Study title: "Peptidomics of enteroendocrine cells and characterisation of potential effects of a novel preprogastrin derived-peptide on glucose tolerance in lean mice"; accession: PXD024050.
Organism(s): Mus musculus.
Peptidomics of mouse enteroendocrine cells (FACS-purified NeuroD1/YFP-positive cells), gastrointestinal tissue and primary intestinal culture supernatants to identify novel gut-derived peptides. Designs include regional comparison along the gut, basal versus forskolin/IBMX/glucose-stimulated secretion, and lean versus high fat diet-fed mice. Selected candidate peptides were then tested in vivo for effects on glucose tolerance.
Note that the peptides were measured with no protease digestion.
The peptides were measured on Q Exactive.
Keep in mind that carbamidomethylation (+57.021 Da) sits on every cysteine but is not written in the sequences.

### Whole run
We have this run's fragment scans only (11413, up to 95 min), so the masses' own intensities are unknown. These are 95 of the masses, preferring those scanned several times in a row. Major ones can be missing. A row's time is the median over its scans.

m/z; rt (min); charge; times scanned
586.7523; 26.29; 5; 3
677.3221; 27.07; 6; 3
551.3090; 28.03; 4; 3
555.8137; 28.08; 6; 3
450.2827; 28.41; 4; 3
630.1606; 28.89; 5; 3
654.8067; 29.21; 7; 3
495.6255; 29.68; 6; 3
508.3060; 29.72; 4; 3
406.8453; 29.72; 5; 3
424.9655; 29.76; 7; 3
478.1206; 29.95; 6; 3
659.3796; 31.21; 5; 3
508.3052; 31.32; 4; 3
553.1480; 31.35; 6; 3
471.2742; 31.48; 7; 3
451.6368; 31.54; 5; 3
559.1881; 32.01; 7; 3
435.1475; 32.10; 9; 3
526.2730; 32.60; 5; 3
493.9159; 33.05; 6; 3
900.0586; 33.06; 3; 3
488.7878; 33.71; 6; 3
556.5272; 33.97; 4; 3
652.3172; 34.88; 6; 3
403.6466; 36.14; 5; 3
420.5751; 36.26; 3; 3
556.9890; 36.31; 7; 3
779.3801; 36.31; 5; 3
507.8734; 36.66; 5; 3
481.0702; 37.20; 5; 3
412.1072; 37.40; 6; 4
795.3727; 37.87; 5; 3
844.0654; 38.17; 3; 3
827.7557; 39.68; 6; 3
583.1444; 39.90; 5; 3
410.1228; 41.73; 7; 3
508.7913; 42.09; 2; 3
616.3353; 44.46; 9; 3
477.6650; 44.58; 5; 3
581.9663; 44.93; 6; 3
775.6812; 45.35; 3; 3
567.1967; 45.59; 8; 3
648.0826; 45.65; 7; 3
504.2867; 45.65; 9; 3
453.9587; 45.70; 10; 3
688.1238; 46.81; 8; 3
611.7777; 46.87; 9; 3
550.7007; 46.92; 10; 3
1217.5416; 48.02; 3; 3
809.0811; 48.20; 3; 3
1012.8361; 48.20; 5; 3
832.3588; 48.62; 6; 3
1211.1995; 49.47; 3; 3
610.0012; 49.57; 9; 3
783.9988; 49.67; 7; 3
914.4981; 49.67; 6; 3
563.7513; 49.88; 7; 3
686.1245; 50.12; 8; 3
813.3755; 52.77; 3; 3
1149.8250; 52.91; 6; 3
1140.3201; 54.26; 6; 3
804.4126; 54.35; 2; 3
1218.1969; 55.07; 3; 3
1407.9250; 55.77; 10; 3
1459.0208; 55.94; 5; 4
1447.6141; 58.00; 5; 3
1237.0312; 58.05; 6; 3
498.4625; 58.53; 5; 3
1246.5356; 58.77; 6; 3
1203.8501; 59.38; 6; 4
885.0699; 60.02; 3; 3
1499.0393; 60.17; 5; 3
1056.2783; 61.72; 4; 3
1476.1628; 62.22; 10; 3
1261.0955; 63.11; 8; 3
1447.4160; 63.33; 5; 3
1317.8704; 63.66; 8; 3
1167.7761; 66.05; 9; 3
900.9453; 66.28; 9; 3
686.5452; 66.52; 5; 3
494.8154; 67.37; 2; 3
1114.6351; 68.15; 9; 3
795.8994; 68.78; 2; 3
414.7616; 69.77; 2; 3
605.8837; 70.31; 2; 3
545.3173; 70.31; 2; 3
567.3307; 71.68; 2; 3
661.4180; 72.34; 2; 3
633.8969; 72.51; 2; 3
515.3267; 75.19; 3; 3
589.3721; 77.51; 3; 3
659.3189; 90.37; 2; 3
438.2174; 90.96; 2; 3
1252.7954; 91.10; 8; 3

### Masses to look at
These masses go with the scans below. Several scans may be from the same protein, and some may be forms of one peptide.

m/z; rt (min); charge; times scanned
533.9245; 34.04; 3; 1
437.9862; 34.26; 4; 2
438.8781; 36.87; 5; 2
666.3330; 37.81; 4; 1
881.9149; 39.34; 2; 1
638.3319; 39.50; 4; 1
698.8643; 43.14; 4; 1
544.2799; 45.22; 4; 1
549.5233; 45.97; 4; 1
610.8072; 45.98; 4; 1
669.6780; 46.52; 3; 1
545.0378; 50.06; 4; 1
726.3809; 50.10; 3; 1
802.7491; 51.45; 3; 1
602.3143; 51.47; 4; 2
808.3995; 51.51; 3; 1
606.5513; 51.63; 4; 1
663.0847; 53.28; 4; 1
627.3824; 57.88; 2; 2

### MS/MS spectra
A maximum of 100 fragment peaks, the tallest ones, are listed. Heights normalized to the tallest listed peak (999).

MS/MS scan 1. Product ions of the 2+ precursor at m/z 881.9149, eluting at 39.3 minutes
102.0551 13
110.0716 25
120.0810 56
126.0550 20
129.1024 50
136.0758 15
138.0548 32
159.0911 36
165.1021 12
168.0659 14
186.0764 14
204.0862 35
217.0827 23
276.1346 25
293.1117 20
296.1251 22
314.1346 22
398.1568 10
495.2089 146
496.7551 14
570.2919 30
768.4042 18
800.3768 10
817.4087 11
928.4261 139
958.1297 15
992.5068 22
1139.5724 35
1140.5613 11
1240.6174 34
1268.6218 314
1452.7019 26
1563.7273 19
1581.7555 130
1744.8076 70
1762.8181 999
Leading candidate: (-17.03)-QRAKVAMSHFEPSEY, probability 99%
Identified fragments:
398.16	y3
495.21	y4
768.40	b7
992.51	b9
496.76	b9++
1139.57	b10
570.29	b10++
1268.62	b11
1452.70	b13
1581.76	b14
293.11	y2-H2O
1563.73	b14-H2O
1240.62	a11
1762.82	precursor
296.13	internal-EPS-H2O
314.13	internal-EPS
102.06	imm. E
110.07	imm. H
120.08	imm. F
136.08	imm. Y

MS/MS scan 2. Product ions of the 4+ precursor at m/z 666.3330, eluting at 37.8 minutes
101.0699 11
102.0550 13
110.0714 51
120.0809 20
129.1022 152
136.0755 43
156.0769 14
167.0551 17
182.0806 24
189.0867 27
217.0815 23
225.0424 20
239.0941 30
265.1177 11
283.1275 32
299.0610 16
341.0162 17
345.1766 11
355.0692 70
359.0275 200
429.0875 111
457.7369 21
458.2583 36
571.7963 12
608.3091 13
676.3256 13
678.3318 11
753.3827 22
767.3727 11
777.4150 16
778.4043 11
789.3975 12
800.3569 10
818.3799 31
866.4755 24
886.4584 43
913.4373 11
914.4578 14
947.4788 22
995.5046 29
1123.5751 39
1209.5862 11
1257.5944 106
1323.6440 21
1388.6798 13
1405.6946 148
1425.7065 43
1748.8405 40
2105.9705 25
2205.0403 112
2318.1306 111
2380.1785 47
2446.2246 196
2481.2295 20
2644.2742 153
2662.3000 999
Leading candidate: SEKIVYGHLDDPANQEIERGKTY, probability 99%
Identified fragments:
182.08	y1
283.13	y2
753.38	y6
866.48	y7
995.50	y8
1123.58	y9
1405.69	y12
818.38	y14++
1748.84	y15
2105.97	y18
2205.04	y19
2318.13	y20
2446.22	y21
217.08	b2
345.18	b3
458.26	b4
777.42	b7
914.46	b8
457.74	b8++
571.80	b10++
1257.59	b11
1425.71	b13
2380.18	b21
2481.23	b22
265.12	y2-H2O
1388.68	y12-NH3
189.09	a2
2662.30	precursor
101.07	imm. Q
102.06	imm. E
110.07	imm. H
136.08	imm. Y

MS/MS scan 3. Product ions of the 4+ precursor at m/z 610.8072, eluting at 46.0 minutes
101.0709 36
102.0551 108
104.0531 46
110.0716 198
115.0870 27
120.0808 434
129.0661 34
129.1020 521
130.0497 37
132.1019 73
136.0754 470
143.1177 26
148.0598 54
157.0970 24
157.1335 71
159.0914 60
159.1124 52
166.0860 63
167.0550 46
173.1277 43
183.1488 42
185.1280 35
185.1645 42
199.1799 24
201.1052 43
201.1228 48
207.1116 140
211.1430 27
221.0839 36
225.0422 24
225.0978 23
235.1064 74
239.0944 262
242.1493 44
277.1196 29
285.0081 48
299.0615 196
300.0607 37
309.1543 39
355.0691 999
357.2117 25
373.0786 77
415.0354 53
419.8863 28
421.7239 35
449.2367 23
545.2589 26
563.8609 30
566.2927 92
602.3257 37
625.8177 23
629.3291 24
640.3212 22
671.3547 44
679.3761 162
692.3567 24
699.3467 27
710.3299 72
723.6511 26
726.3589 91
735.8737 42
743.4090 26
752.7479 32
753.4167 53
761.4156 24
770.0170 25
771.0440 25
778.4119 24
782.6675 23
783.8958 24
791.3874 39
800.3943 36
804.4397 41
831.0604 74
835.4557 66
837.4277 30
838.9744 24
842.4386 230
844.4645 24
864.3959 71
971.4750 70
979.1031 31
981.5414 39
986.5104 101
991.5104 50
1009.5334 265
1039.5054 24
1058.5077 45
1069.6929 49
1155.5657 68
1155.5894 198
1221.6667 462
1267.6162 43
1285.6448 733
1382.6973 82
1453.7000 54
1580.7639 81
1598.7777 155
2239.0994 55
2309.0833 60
Leading candidate: QRAKVAMSHFEPSEYIRYDL, probability 90%
Identified fragments:
132.10	y1
566.29	y4
679.38	y5
842.44	y6
421.72	y6++
971.48	y7
1058.51	y8
1155.57	y9
1009.53	b9
1285.64	b11
1382.70	b12
1598.78	b14
726.36	b13-H2O++
1580.76	b14-H2O
101.07	a1
981.54	a9
102.06	imm. E
104.05	imm. M
110.07	imm. H
120.08	imm. F
136.08	imm. Y

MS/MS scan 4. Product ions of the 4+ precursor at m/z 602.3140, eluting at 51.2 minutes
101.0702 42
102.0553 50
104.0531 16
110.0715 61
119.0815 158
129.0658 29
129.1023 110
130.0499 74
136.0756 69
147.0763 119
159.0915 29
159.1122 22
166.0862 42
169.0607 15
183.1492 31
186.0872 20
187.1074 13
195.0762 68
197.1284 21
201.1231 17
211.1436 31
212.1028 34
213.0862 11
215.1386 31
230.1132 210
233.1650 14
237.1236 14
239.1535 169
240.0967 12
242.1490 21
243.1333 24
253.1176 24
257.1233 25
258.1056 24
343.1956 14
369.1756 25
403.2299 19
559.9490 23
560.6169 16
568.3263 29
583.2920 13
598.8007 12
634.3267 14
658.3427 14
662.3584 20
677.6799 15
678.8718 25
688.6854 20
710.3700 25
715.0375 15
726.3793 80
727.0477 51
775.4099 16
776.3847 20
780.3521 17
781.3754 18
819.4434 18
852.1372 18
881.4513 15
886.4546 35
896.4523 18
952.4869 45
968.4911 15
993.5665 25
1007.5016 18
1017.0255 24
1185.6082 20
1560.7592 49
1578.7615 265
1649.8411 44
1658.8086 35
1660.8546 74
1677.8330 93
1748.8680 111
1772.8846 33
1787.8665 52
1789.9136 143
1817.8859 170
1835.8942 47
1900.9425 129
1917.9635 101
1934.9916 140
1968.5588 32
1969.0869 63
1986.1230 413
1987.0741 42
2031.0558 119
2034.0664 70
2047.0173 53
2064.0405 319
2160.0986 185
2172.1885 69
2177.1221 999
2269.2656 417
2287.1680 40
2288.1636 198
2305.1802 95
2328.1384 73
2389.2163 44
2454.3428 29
Leading candidate: TQIEWFRAGSALNRMKELQQ, probability 90%
Identified fragments:
147.08	y1
1934.99	y16
2064.04	y17
688.69	y17+++
2177.12	y18
726.38	y18+++
2305.18	y19
230.11	b2
343.20	b3
881.45	b15++
129.07	y1-H2O
130.05	y1-NH3
257.12	y2-H2O
258.11	y2-NH3
1917.96	y16-NH3
2047.02	y17-NH3
2160.10	y18-NH3
2287.17	y19-H2O
2288.16	y19-NH3
212.10	b2-H2O
213.09	b2-NH3
101.07	imm. Q
102.06	imm. E
104.05	imm. M
159.09	imm. W

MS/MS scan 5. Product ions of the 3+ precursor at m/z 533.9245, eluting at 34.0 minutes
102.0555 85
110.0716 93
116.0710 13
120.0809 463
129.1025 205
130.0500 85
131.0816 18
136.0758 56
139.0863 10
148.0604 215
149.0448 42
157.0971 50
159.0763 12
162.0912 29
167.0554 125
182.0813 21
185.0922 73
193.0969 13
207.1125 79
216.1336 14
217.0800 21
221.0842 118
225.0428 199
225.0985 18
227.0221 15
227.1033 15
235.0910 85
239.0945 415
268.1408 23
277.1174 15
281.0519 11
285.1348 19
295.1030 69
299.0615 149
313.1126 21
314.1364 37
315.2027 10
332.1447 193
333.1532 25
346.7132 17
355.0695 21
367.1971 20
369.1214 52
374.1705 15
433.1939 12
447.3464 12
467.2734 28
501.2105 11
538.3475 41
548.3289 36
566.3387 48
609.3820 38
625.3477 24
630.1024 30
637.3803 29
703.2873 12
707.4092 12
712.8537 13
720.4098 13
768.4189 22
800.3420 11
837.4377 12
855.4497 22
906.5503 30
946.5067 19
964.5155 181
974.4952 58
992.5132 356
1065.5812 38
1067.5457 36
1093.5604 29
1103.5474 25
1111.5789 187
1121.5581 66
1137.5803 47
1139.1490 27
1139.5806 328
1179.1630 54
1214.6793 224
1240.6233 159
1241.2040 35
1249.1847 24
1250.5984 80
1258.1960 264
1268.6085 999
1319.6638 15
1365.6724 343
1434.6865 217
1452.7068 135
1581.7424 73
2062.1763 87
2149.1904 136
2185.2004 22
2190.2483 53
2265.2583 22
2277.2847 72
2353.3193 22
Relative to scan 1, this peptide measures about 163.06 Da lighter. Shared peaks include that scan's b7, b9, b10, b11 and b13. Shifted by that mass: scan 1's y3 to 235.09 (y2 here), y4 to 332.14 (y3 here).
Leading candidate: (-17.03)-QRAKVAMSHFEPSE, probability 99%
Identified fragments:
148.06	y1
235.09	y2
332.14	y3
268.14	b2
467.27	b4
566.34	b5
637.38	b6
768.42	b7
855.45	b8
992.51	b9
1139.58	b10
1268.61	b11
1365.67	b12
1452.71	b13
130.05	y1-H2O
217.08	y2-H2O
314.14	y3-H2O
548.33	b5-H2O
837.44	b8-H2O
974.50	b9-H2O
1121.56	b10-H2O
1250.60	b11-H2O
1434.69	b13-H2O
538.35	a5
609.38	a6
964.52	a9
1111.58	a10
1240.62	a11
157.10	internal-PS-CO
185.09	internal-PS
225.10	internal-SH
227.10	internal-EP
277.12	internal-FE
285.13	internal-HF
374.17	internal-FEP
501.21	internal-SHFE
102.06	imm. E
110.07	imm. H
120.08	imm. F

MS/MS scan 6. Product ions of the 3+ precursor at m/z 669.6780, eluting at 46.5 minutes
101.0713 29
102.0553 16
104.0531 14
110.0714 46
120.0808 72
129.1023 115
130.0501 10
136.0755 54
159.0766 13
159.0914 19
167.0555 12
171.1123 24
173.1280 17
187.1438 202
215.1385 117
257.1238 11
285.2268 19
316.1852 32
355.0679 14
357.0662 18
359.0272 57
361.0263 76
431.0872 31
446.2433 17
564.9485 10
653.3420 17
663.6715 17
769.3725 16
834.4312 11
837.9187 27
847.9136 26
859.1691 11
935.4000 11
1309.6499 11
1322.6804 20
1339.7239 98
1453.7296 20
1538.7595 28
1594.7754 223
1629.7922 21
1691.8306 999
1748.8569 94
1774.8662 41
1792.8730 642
Leading candidate: TITPGSEQIRATIERDGY, probability 60%; alternatively anything else, probability 40%
Identified fragments:
1594.78	y14
1691.83	y15
1792.87	y16
215.14	b2
316.19	b3
1774.87	y16-H2O
187.14	a2
663.67	precursor-H2O+++
101.07	imm. Q
102.06	imm. E
136.08	imm. Y

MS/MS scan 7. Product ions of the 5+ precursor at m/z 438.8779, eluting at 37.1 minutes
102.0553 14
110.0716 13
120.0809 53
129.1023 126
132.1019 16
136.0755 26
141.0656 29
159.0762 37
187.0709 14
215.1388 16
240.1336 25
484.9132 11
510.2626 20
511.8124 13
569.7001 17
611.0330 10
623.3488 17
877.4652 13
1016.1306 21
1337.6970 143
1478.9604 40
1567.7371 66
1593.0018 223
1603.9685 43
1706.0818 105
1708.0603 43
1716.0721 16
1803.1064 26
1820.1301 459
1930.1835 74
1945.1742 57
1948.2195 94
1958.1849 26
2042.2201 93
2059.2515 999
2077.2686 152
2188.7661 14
Leading candidate: LEKNINIVRKRLNRPLTL, probability 90%
Identified fragments:
132.10	y1
1478.96	y12
1593.00	y13
1706.08	y14
1820.13	y15
1948.22	y16
2077.27	y17
2059.25	b17
1803.11	y15-NH3
2042.22	b17-NH3
215.14	a2
102.06	imm. E

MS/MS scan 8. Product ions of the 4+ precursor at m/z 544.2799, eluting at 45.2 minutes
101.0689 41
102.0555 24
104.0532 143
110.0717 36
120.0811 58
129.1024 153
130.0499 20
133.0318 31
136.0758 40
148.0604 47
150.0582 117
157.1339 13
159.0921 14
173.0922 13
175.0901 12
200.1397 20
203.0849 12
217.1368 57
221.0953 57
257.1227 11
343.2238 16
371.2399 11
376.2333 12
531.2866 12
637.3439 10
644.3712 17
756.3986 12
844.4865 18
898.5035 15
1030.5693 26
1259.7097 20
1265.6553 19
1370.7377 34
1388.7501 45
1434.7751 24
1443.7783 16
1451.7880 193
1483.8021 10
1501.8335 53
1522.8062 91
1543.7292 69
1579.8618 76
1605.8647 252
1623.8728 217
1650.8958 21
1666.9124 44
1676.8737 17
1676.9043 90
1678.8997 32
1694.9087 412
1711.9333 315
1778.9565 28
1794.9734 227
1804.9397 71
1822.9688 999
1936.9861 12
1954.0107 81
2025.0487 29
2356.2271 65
Leading candidate: LRLRPDRVAMQDATAQMAM, probability 90%
Identified fragments:
150.06	y1
221.10	y2
376.23	b6++
1451.79	b12
1623.87	b14
1694.91	b15
1822.97	b16
1954.01	b17
2025.05	b18
203.08	y2-H2O
1605.86	b14-H2O
1676.90	b15-H2O
1936.99	b17-NH3
1666.91	a15
1794.97	a16
173.09	internal-AT
104.05	imm. M

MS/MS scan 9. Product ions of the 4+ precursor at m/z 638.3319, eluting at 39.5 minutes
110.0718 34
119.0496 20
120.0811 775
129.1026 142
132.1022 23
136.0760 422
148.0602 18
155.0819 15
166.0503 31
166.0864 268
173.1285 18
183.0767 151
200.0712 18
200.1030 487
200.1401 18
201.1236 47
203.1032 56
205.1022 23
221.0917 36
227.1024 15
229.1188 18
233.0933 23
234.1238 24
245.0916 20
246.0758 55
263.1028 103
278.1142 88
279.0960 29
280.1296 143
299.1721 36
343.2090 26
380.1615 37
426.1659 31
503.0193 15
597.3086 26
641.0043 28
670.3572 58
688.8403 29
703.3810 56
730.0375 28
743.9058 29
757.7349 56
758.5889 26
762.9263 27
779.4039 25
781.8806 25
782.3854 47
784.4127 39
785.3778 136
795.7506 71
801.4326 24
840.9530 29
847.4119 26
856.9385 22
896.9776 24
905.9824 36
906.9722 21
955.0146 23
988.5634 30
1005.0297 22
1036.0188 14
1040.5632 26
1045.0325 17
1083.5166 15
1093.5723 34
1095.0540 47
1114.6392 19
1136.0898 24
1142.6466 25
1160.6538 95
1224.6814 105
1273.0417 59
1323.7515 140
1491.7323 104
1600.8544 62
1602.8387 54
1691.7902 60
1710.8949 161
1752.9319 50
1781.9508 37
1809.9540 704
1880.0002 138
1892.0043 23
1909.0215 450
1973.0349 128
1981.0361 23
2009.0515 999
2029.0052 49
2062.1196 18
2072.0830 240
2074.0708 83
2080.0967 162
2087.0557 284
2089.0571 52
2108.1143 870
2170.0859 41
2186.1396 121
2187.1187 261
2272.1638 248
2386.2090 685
Leading candidate: AQVGGEKDLRRAKDINQEVYNF, probability 90%
Identified fragments:
166.09	y1
280.13	y2
784.41	y20+++
200.10	b2
299.17	b3
670.36	b7
785.38	b8
762.93	b14++
1880.00	b17
2009.05	b18
1005.03	b18++
2108.11	b19
703.38	b19+++
1136.09	b20++
757.73	b20+++
795.75	b21+++
263.10	y2-NH3
426.17	y3-NH3
183.08	b2-NH3
200.14	internal-AK
201.12	internal-DL-CO
229.12	internal-DL
278.11	internal-YN
120.08	imm. F
136.08	imm. Y

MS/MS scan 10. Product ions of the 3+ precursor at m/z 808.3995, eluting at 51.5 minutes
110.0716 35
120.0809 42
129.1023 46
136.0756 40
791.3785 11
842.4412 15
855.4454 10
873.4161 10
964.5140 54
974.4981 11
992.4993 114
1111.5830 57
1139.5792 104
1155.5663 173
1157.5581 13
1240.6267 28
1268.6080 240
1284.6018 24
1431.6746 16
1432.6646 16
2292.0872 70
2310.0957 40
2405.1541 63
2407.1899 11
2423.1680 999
Compared with scan 3, the neutral mass is about 17.02 Da lighter. The peaks in common include that scan's y6 and y9. Shifted by that mass: that scan's b9 to 992.50, b11 to 1268.61.
Leading candidate: (-17.03)-QRAKVAMSHFEPSEYIRYDL, probability 90%
Identified fragments:
842.44	y6
1155.57	y9
1284.60	y10
1431.67	y11
855.45	b8
992.50	b9
1139.58	b10
1268.61	b11
791.38	b14++
2292.09	b19
974.50	b9-H2O
964.51	a9
1111.58	a10
1240.63	a11
2423.17	precursor
110.07	imm. H
120.08	imm. F
136.08	imm. Y

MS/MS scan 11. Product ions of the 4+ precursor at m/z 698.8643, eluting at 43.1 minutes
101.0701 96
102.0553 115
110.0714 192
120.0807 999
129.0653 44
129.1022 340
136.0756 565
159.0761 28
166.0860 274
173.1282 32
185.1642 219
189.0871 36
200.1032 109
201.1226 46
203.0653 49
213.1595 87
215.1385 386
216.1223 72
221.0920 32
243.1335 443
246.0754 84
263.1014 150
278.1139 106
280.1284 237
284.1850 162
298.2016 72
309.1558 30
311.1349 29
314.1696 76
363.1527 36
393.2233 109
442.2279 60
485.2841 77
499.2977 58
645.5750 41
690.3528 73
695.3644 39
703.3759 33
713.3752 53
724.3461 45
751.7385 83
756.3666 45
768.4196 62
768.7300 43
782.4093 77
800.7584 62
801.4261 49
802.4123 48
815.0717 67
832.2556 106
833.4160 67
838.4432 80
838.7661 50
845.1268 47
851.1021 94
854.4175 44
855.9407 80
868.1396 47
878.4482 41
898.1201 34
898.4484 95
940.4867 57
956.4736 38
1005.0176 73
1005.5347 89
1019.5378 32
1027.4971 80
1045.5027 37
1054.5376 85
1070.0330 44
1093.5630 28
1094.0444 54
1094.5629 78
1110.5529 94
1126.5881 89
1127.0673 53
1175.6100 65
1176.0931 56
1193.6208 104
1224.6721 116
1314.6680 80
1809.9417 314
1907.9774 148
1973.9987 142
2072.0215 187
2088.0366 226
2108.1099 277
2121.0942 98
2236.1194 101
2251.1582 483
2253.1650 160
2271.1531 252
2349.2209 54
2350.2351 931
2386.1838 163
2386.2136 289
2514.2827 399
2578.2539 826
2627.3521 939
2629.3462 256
Relative to scan 9, the neutral mass is about 242.13 Da heavier. The peaks in common include scan 9's y1 and y2. Moved by the same mass, divided by the ion's charge: scan 9's b2 to 442.23 (b4 here), b8 to 1027.50 (b10 here), b18 to 2251.16 (b20 here), b19 to 2350.24 (b21 here), b20+++ to 838.44 (b22+++ here).
Leading candidate: IEAQVGGEKDLRRAKDINQEVYNF, probability 90%
Identified fragments:
166.09	y1
280.13	y2
1005.02	y16++
713.38	y17+++
1126.59	y19++
1176.09	y20++
243.13	b2
314.17	b3
442.23	b4
1027.50	b10
2251.16	b20
2350.24	b21
1175.61	b21++
838.44	b22+++
2627.35	b23
263.10	y2-NH3
2121.09	y17-NH3
215.14	a2
200.10	internal-AQ
278.11	internal-YN
101.07	imm. Q
102.06	imm. E
120.08	imm. F
136.08	imm. Y

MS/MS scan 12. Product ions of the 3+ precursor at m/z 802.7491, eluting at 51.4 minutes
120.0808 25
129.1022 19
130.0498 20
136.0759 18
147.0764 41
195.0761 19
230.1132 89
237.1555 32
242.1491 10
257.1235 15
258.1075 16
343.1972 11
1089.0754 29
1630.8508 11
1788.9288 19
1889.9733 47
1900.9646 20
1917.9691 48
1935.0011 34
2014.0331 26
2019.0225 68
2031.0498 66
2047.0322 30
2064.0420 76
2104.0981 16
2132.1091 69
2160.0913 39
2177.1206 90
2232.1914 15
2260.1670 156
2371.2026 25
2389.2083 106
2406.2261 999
The same neutral mass as scan 4, at another charge and at about the same time. The peaks in common include that scan's b2, b3, y1, y16, y17 and y18.
Leading candidate: TQIEWFRAGSALNRMKELQQ, probability 90%
Identified fragments:
147.08	y1
1935.00	y16
2064.04	y17
2177.12	y18
1089.08	y18++
230.11	b2
343.20	b3
1630.85	b14
1889.97	b16
2019.02	b17
2132.11	b18
2260.17	b19
130.05	y1-NH3
257.12	y2-H2O
258.11	y2-NH3
1917.97	y16-NH3
2047.03	y17-NH3
2160.09	y18-NH3
2104.10	a18
2406.23	precursor
120.08	imm. F

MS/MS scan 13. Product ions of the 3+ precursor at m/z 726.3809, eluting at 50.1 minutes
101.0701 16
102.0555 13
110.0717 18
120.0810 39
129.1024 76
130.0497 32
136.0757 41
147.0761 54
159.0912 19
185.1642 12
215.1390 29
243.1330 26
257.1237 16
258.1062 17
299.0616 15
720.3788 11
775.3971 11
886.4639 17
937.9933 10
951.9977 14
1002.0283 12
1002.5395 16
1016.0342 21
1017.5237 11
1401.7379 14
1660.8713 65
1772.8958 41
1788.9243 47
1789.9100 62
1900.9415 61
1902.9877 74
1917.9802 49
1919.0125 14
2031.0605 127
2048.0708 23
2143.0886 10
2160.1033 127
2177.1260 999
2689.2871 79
Compared with scan 12, the neutral mass is about 229.10 Da lighter. Shared peaks include scan 12's y1. Moved by the same mass: scan 12's b14 to 1401.74 (b12 here), b16 to 1660.87 (b14 here), b17 to 1789.91 (b15 here), b18 to 1902.99 (b16 here), b19 to 2031.06 (b17 here).
Leading candidate: IEWFRAGSALNRMKELQQ, probability 90%
Identified fragments:
147.08	y1
243.13	b2
1401.74	b12
1660.87	b14
1789.91	b15
1902.99	b16
952.00	b16++
2031.06	b17
1016.03	b17++
130.05	y1-NH3
257.12	y2-H2O
258.11	y2-NH3
1917.98	y16-NH3
1772.90	b15-NH3
886.46	b15-H2O++
215.14	a2
720.38	precursor-H2O+++
2177.13	precursor
101.07	imm. Q
102.06	imm. E
120.08	imm. F
159.09	imm. W

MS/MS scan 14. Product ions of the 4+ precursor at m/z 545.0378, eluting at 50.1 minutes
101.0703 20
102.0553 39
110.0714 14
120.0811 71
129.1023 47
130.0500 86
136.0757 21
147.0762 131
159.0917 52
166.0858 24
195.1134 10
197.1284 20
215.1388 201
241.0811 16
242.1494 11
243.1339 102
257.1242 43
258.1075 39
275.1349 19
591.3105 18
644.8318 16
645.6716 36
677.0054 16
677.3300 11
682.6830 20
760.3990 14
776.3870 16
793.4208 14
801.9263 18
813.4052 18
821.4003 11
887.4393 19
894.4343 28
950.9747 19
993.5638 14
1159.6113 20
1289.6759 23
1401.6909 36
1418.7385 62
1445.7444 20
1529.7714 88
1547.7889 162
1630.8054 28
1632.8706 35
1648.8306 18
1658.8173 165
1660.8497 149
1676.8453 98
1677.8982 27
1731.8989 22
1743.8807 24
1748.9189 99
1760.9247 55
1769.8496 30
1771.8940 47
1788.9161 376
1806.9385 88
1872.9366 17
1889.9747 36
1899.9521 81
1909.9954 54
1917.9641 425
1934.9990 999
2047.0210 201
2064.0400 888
Relative to scan 12, the neutral mass is about 229.10 Da lighter. The peaks in common include that scan's y1, y16 and y17.
Leading candidate: IEWFRAGSALNRMKELQQ, probability 99%
Identified fragments:
147.08	y1
275.13	y2
776.39	y6
1159.61	y9
1445.74	y13
1748.92	y15
1935.00	y16
645.67	y16+++
2064.04	y17
243.13	b2
130.05	y1-NH3
257.12	y2-H2O
258.11	y2-NH3
1731.90	y15-NH3
1917.96	y16-NH3
2047.02	y17-NH3
1771.89	b15-H2O
215.14	a2
242.15	internal-LQ
101.07	imm. Q
102.06	imm. E
120.08	imm. F
159.09	imm. W

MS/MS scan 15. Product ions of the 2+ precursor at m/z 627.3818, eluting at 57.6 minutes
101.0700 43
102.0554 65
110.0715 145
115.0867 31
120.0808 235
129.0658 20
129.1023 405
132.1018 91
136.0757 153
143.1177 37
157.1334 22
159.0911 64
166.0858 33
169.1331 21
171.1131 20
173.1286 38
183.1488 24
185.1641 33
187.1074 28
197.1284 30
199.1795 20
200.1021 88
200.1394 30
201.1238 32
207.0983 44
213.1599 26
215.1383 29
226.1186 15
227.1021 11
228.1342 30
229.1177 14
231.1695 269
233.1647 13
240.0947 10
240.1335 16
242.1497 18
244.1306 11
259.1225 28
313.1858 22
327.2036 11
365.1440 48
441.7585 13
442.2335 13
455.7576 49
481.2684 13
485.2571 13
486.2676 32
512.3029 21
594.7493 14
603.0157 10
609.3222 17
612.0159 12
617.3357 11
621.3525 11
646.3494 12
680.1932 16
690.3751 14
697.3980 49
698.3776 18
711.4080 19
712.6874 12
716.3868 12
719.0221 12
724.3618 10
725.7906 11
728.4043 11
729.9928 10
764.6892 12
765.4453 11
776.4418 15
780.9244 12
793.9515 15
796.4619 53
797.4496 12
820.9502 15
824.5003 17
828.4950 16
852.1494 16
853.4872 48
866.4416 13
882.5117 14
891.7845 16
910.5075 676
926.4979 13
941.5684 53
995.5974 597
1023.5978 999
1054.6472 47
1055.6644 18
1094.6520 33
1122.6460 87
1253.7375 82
Leading candidate: AQILRDVGGIVL, probability 99%
Identified fragments:
132.10	y1
231.17	y2
828.50	y8
941.57	y9
1054.65	y10
200.10	b2
313.19	b3
697.40	b6
796.46	b7
853.49	b8
910.51	b9
455.76	b9++
1023.60	b10
512.30	b10++
1122.65	b11
213.16	y2-H2O
882.51	a9
995.60	a10
143.12	internal-GI-CO
171.11	internal-GI
228.13	internal-GGI
242.15	internal-QI
327.20	internal-VGGI
101.07	imm. Q

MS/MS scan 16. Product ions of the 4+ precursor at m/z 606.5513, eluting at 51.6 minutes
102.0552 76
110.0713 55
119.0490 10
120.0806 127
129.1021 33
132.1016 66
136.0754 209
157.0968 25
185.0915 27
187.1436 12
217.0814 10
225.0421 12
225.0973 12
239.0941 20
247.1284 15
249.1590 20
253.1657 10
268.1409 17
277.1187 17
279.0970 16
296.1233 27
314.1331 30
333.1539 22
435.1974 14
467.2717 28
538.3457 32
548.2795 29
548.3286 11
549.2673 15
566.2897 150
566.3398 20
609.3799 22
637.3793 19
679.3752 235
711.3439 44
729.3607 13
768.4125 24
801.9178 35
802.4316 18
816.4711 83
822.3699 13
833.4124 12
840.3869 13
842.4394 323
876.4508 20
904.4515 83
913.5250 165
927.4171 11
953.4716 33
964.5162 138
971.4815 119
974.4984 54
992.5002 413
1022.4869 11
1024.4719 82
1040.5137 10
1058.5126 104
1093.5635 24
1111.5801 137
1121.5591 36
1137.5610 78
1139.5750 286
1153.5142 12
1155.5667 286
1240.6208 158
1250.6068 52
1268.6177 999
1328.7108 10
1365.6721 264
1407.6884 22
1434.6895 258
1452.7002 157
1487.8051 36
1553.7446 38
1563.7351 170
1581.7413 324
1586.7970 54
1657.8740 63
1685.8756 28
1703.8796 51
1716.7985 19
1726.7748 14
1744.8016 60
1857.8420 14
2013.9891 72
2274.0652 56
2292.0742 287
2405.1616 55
The same neutral mass as scan 10, at another charge and at about the same time. The peaks in common include that scan's b9, b10, b11, b19, y6 and y9.
Leading candidate: (-17.03)-QRAKVAMSHFEPSEYIRYDL, probability 99%
Identified fragments:
132.10	y1
247.13	y2
566.29	y4
679.38	y5
842.44	y6
971.48	y7
1058.51	y8
1155.57	y9
1857.84	y15
268.14	b2
467.27	b4
566.34	b5
637.38	b6
768.41	b7
992.50	b9
1139.58	b10
1268.62	b11
1365.67	b12
1452.70	b13
1581.74	b14
1744.80	b15
2013.99	b17
2292.07	b19
548.28	y4-H2O
549.27	y4-NH3
953.47	y7-H2O
1137.56	y9-H2O
548.33	b5-H2O
974.50	b9-H2O
1121.56	b10-H2O
1250.61	b11-H2O
1434.69	b13-H2O
1563.74	b14-H2O
2274.07	b19-H2O
538.35	a5
609.38	a6
964.52	a9
1111.58	a10
1240.62	a11
1553.74	a14
157.10	internal-PS-CO
185.09	internal-PS
217.08	internal-SE
225.10	internal-SH
277.12	internal-FE
279.10	internal-YD
296.12	internal-EPS-H2O
314.13	internal-EPS
435.20	internal-RYD
102.06	imm. E
110.07	imm. H
120.08	imm. F
136.08	imm. Y

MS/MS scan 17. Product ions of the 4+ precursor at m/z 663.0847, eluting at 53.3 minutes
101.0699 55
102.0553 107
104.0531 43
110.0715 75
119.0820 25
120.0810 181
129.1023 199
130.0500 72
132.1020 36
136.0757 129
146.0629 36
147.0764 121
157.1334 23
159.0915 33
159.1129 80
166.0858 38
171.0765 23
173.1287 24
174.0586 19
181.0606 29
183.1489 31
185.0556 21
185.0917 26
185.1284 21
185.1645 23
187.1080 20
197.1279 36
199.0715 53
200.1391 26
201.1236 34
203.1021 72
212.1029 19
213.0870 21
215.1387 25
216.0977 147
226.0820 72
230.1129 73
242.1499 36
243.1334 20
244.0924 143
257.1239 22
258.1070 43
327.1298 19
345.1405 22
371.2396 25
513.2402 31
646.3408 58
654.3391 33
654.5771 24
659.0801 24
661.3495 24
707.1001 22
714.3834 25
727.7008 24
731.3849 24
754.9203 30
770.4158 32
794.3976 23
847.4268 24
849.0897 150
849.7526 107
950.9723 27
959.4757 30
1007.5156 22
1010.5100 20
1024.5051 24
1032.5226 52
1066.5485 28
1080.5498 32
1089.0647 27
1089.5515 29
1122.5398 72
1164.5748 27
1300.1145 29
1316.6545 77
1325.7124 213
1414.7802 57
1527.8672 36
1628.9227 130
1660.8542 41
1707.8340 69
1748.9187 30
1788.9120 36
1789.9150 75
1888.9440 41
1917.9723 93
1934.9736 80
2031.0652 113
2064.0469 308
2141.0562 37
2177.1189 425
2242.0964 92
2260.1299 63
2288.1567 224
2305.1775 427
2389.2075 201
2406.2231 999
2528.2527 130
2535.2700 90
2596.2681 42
Compared with scan 4, the neutral mass is about 243.08 Da heavier. The peaks in common include that scan's y1, y17, y18 and y19.
Leading candidate: NETQIEWFRAGSALNRMKELQQ, probability 90%
Identified fragments:
147.08	y1
1748.92	y15
2064.05	y17
1032.52	y17++
2177.12	y18
1089.06	y18++
2305.18	y19
2406.22	y20
2535.27	y21
244.09	b2
345.14	b3
130.05	y1-NH3
257.12	y2-H2O
258.11	y2-NH3
1917.97	y16-NH3
1080.55	y18-NH3++
2288.16	y19-NH3
2389.21	y20-NH3
226.08	b2-H2O
327.13	b3-H2O
1122.54	b19-H2O++
216.10	a2
157.13	internal-AL-CO
185.13	internal-AL
212.10	internal-TQ-H2O
215.14	internal-IE-CO
230.11	internal-TQ
242.15	internal-QI
243.13	internal-IE
101.07	imm. Q
102.06	imm. E
104.05	imm. M
120.08	imm. F
159.09	imm. W

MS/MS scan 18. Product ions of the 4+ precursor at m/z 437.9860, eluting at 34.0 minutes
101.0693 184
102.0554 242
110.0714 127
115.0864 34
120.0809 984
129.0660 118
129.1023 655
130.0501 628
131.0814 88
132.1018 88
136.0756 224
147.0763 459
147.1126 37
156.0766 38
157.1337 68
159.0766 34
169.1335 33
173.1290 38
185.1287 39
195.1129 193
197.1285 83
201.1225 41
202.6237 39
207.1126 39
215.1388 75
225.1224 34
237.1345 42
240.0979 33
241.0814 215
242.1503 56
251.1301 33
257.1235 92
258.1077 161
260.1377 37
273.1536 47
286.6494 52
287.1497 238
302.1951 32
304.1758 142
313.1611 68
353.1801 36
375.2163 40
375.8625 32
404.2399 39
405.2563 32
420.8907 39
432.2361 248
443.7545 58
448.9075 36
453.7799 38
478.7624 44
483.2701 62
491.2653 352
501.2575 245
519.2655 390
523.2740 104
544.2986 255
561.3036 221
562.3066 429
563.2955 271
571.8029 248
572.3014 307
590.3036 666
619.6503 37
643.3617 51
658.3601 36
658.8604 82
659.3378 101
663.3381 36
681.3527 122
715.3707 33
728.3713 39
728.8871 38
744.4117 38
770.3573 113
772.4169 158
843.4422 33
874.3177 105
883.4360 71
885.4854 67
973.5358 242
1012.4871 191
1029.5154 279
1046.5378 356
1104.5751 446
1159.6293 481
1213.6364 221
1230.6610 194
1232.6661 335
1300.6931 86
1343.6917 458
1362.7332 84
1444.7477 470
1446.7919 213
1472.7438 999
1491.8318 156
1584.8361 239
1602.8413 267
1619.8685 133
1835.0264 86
Relative to scan 13, the neutral mass is about 428.21 Da lighter. Shared peaks include that scan's y1. Shifted by that mass: scan 13's b12 to 973.54 (b9 here), b14 to 1232.67 (b11 here), b17 to 1602.84 (b14 here).
Leading candidate: FRAGSALNRMKELQQ, probability 99%
Identified fragments:
147.08	y1
1046.54	y8
1159.63	y9
1230.66	y10
659.34	y11++
304.18	b2
375.22	b3
432.24	b4
519.27	b5
260.14	b5++
590.30	b6
973.54	b9
1104.58	b10
1232.67	b11
681.35	b12++
1602.84	b14
129.07	y1-H2O
130.05	y1-NH3
257.12	y2-H2O
258.11	y2-NH3
1029.52	y8-NH3
571.80	y9-NH3++
1213.64	y10-NH3
287.15	b2-NH3
501.26	b5-H2O
251.13	b5-H2O++
572.30	b6-H2O
286.65	b6-H2O++
478.76	b9-NH3++
1343.69	b12-H2O
728.89	b13-H2O++
1584.84	b14-H2O
404.24	a4
562.31	a6
131.08	internal-SA-CO
157.13	internal-AL-CO
159.08	internal-SA
185.13	internal-AL
242.15	internal-LQ
101.07	imm. Q
102.06	imm. E
120.08	imm. F

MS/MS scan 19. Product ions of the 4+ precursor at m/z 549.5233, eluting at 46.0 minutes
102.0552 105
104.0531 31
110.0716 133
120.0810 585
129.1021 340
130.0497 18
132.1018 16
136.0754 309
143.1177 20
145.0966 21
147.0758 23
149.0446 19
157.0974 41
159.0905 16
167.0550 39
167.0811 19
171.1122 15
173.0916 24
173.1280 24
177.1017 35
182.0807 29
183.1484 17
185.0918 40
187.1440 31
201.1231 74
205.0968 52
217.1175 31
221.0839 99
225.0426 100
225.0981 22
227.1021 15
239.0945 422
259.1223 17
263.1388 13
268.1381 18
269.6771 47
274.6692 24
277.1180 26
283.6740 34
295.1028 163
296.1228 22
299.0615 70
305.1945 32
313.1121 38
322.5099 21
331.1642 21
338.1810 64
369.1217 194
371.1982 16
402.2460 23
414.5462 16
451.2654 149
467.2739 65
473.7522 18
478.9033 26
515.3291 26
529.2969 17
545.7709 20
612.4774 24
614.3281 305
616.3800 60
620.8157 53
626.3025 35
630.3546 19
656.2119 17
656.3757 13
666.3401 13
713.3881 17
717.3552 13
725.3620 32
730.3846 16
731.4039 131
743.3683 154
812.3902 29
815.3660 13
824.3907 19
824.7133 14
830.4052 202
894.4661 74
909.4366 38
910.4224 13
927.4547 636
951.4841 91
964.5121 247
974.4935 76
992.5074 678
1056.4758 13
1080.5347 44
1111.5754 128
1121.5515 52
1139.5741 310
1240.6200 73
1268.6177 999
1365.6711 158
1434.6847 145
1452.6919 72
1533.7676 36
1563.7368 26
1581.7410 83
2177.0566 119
Compared with scan 16, this peptide measures about 228.11 Da lighter. Recurring here: scan 16's b2, b4, b9, b10, b11, b12, b13 and b14. Moved by the same mass: scan 16's y4 to 338.18 (y2 here), y5 to 451.27 (y3 here), y6 to 614.33 (y4 here), y7 to 743.37 (y5 here), y8 to 830.41 (y6 here).
Leading candidate: (-17.03)-QRAKVAMSHFEPSEYIRY, probability 99%
Identified fragments:
182.08	y1
338.18	y2
451.27	y3
614.33	y4
743.37	y5
830.41	y6
927.45	y7
815.37	y13++
268.14	b2
467.27	b4
283.67	b5++
992.51	b9
1139.57	b10
1268.62	b11
1365.67	b12
1452.69	b13
1581.74	b14
725.36	y5-H2O
812.39	y6-H2O
909.44	y7-H2O
910.42	y7-NH3
274.67	b5-H2O++
974.49	b9-H2O
626.30	b11-NH3++
1434.68	b13-H2O
1563.74	b14-H2O
964.51	a9
1111.58	a10
1240.62	a11
143.12	internal-VA-CO
157.10	internal-PS-CO
167.08	internal-PS-H2O
171.11	internal-VA
185.09	internal-PS
225.10	internal-SH
227.10	internal-EP
277.12	internal-FE
102.06	imm. E
104.05	imm. M
110.07	imm. H
120.08	imm. F
136.08	imm. Y

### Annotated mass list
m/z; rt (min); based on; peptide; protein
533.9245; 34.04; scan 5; (-17.03)-QRAKVAMSHFEPSE; Aco2
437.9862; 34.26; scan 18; FRAGSALNRMKELQQ; Aco2
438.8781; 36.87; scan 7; LEKNINIVRKRLNRPLTL; Aco2
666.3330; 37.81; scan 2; SEKIVYGHLDDPANQEIERGKTY; Aco2
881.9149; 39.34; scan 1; (-17.03)-QRAKVAMSHFEPSEY; Aco2
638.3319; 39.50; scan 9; AQVGGEKDLRRAKDINQEVYNF; Aco2
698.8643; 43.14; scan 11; IEAQVGGEKDLRRAKDINQEVYNF; Aco2
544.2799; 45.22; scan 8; LRLRPDRVAMQDATAQMAM; Aco2
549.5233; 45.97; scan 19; (-17.03)-QRAKVAMSHFEPSEYIRY; Aco2
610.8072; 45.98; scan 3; QRAKVAMSHFEPSEYIRYDL; Aco2
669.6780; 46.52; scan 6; TITPGSEQIRATIERDGY (uncertain); Aco2, if the peptide is right
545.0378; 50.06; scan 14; IEWFRAGSALNRMKELQQ; Aco2
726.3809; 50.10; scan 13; IEWFRAGSALNRMKELQQ; Aco2
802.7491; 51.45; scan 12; TQIEWFRAGSALNRMKELQQ; Aco2
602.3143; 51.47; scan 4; TQIEWFRAGSALNRMKELQQ; Aco2
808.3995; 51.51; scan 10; (-17.03)-QRAKVAMSHFEPSEYIRYDL; Aco2
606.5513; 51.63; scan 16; (-17.03)-QRAKVAMSHFEPSEYIRYDL; Aco2
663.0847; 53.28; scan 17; NETQIEWFRAGSALNRMKELQQ; Aco2
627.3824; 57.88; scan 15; AQILRDVGGIVL; Aco2

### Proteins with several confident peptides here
- Scans 1, 2, 3, 4, 5, 7, 8, 9, 10, 11, 12, 13, 14, 15, 16, 17, 18 and 19: 14 peptides of Aconitate hydratase, mitochondrial (Aco2, Q99KI0). These scans cover residues 28-107, 130-153, 433-444 and 759-780 of its 780 residues. Scan 6 may belong here too.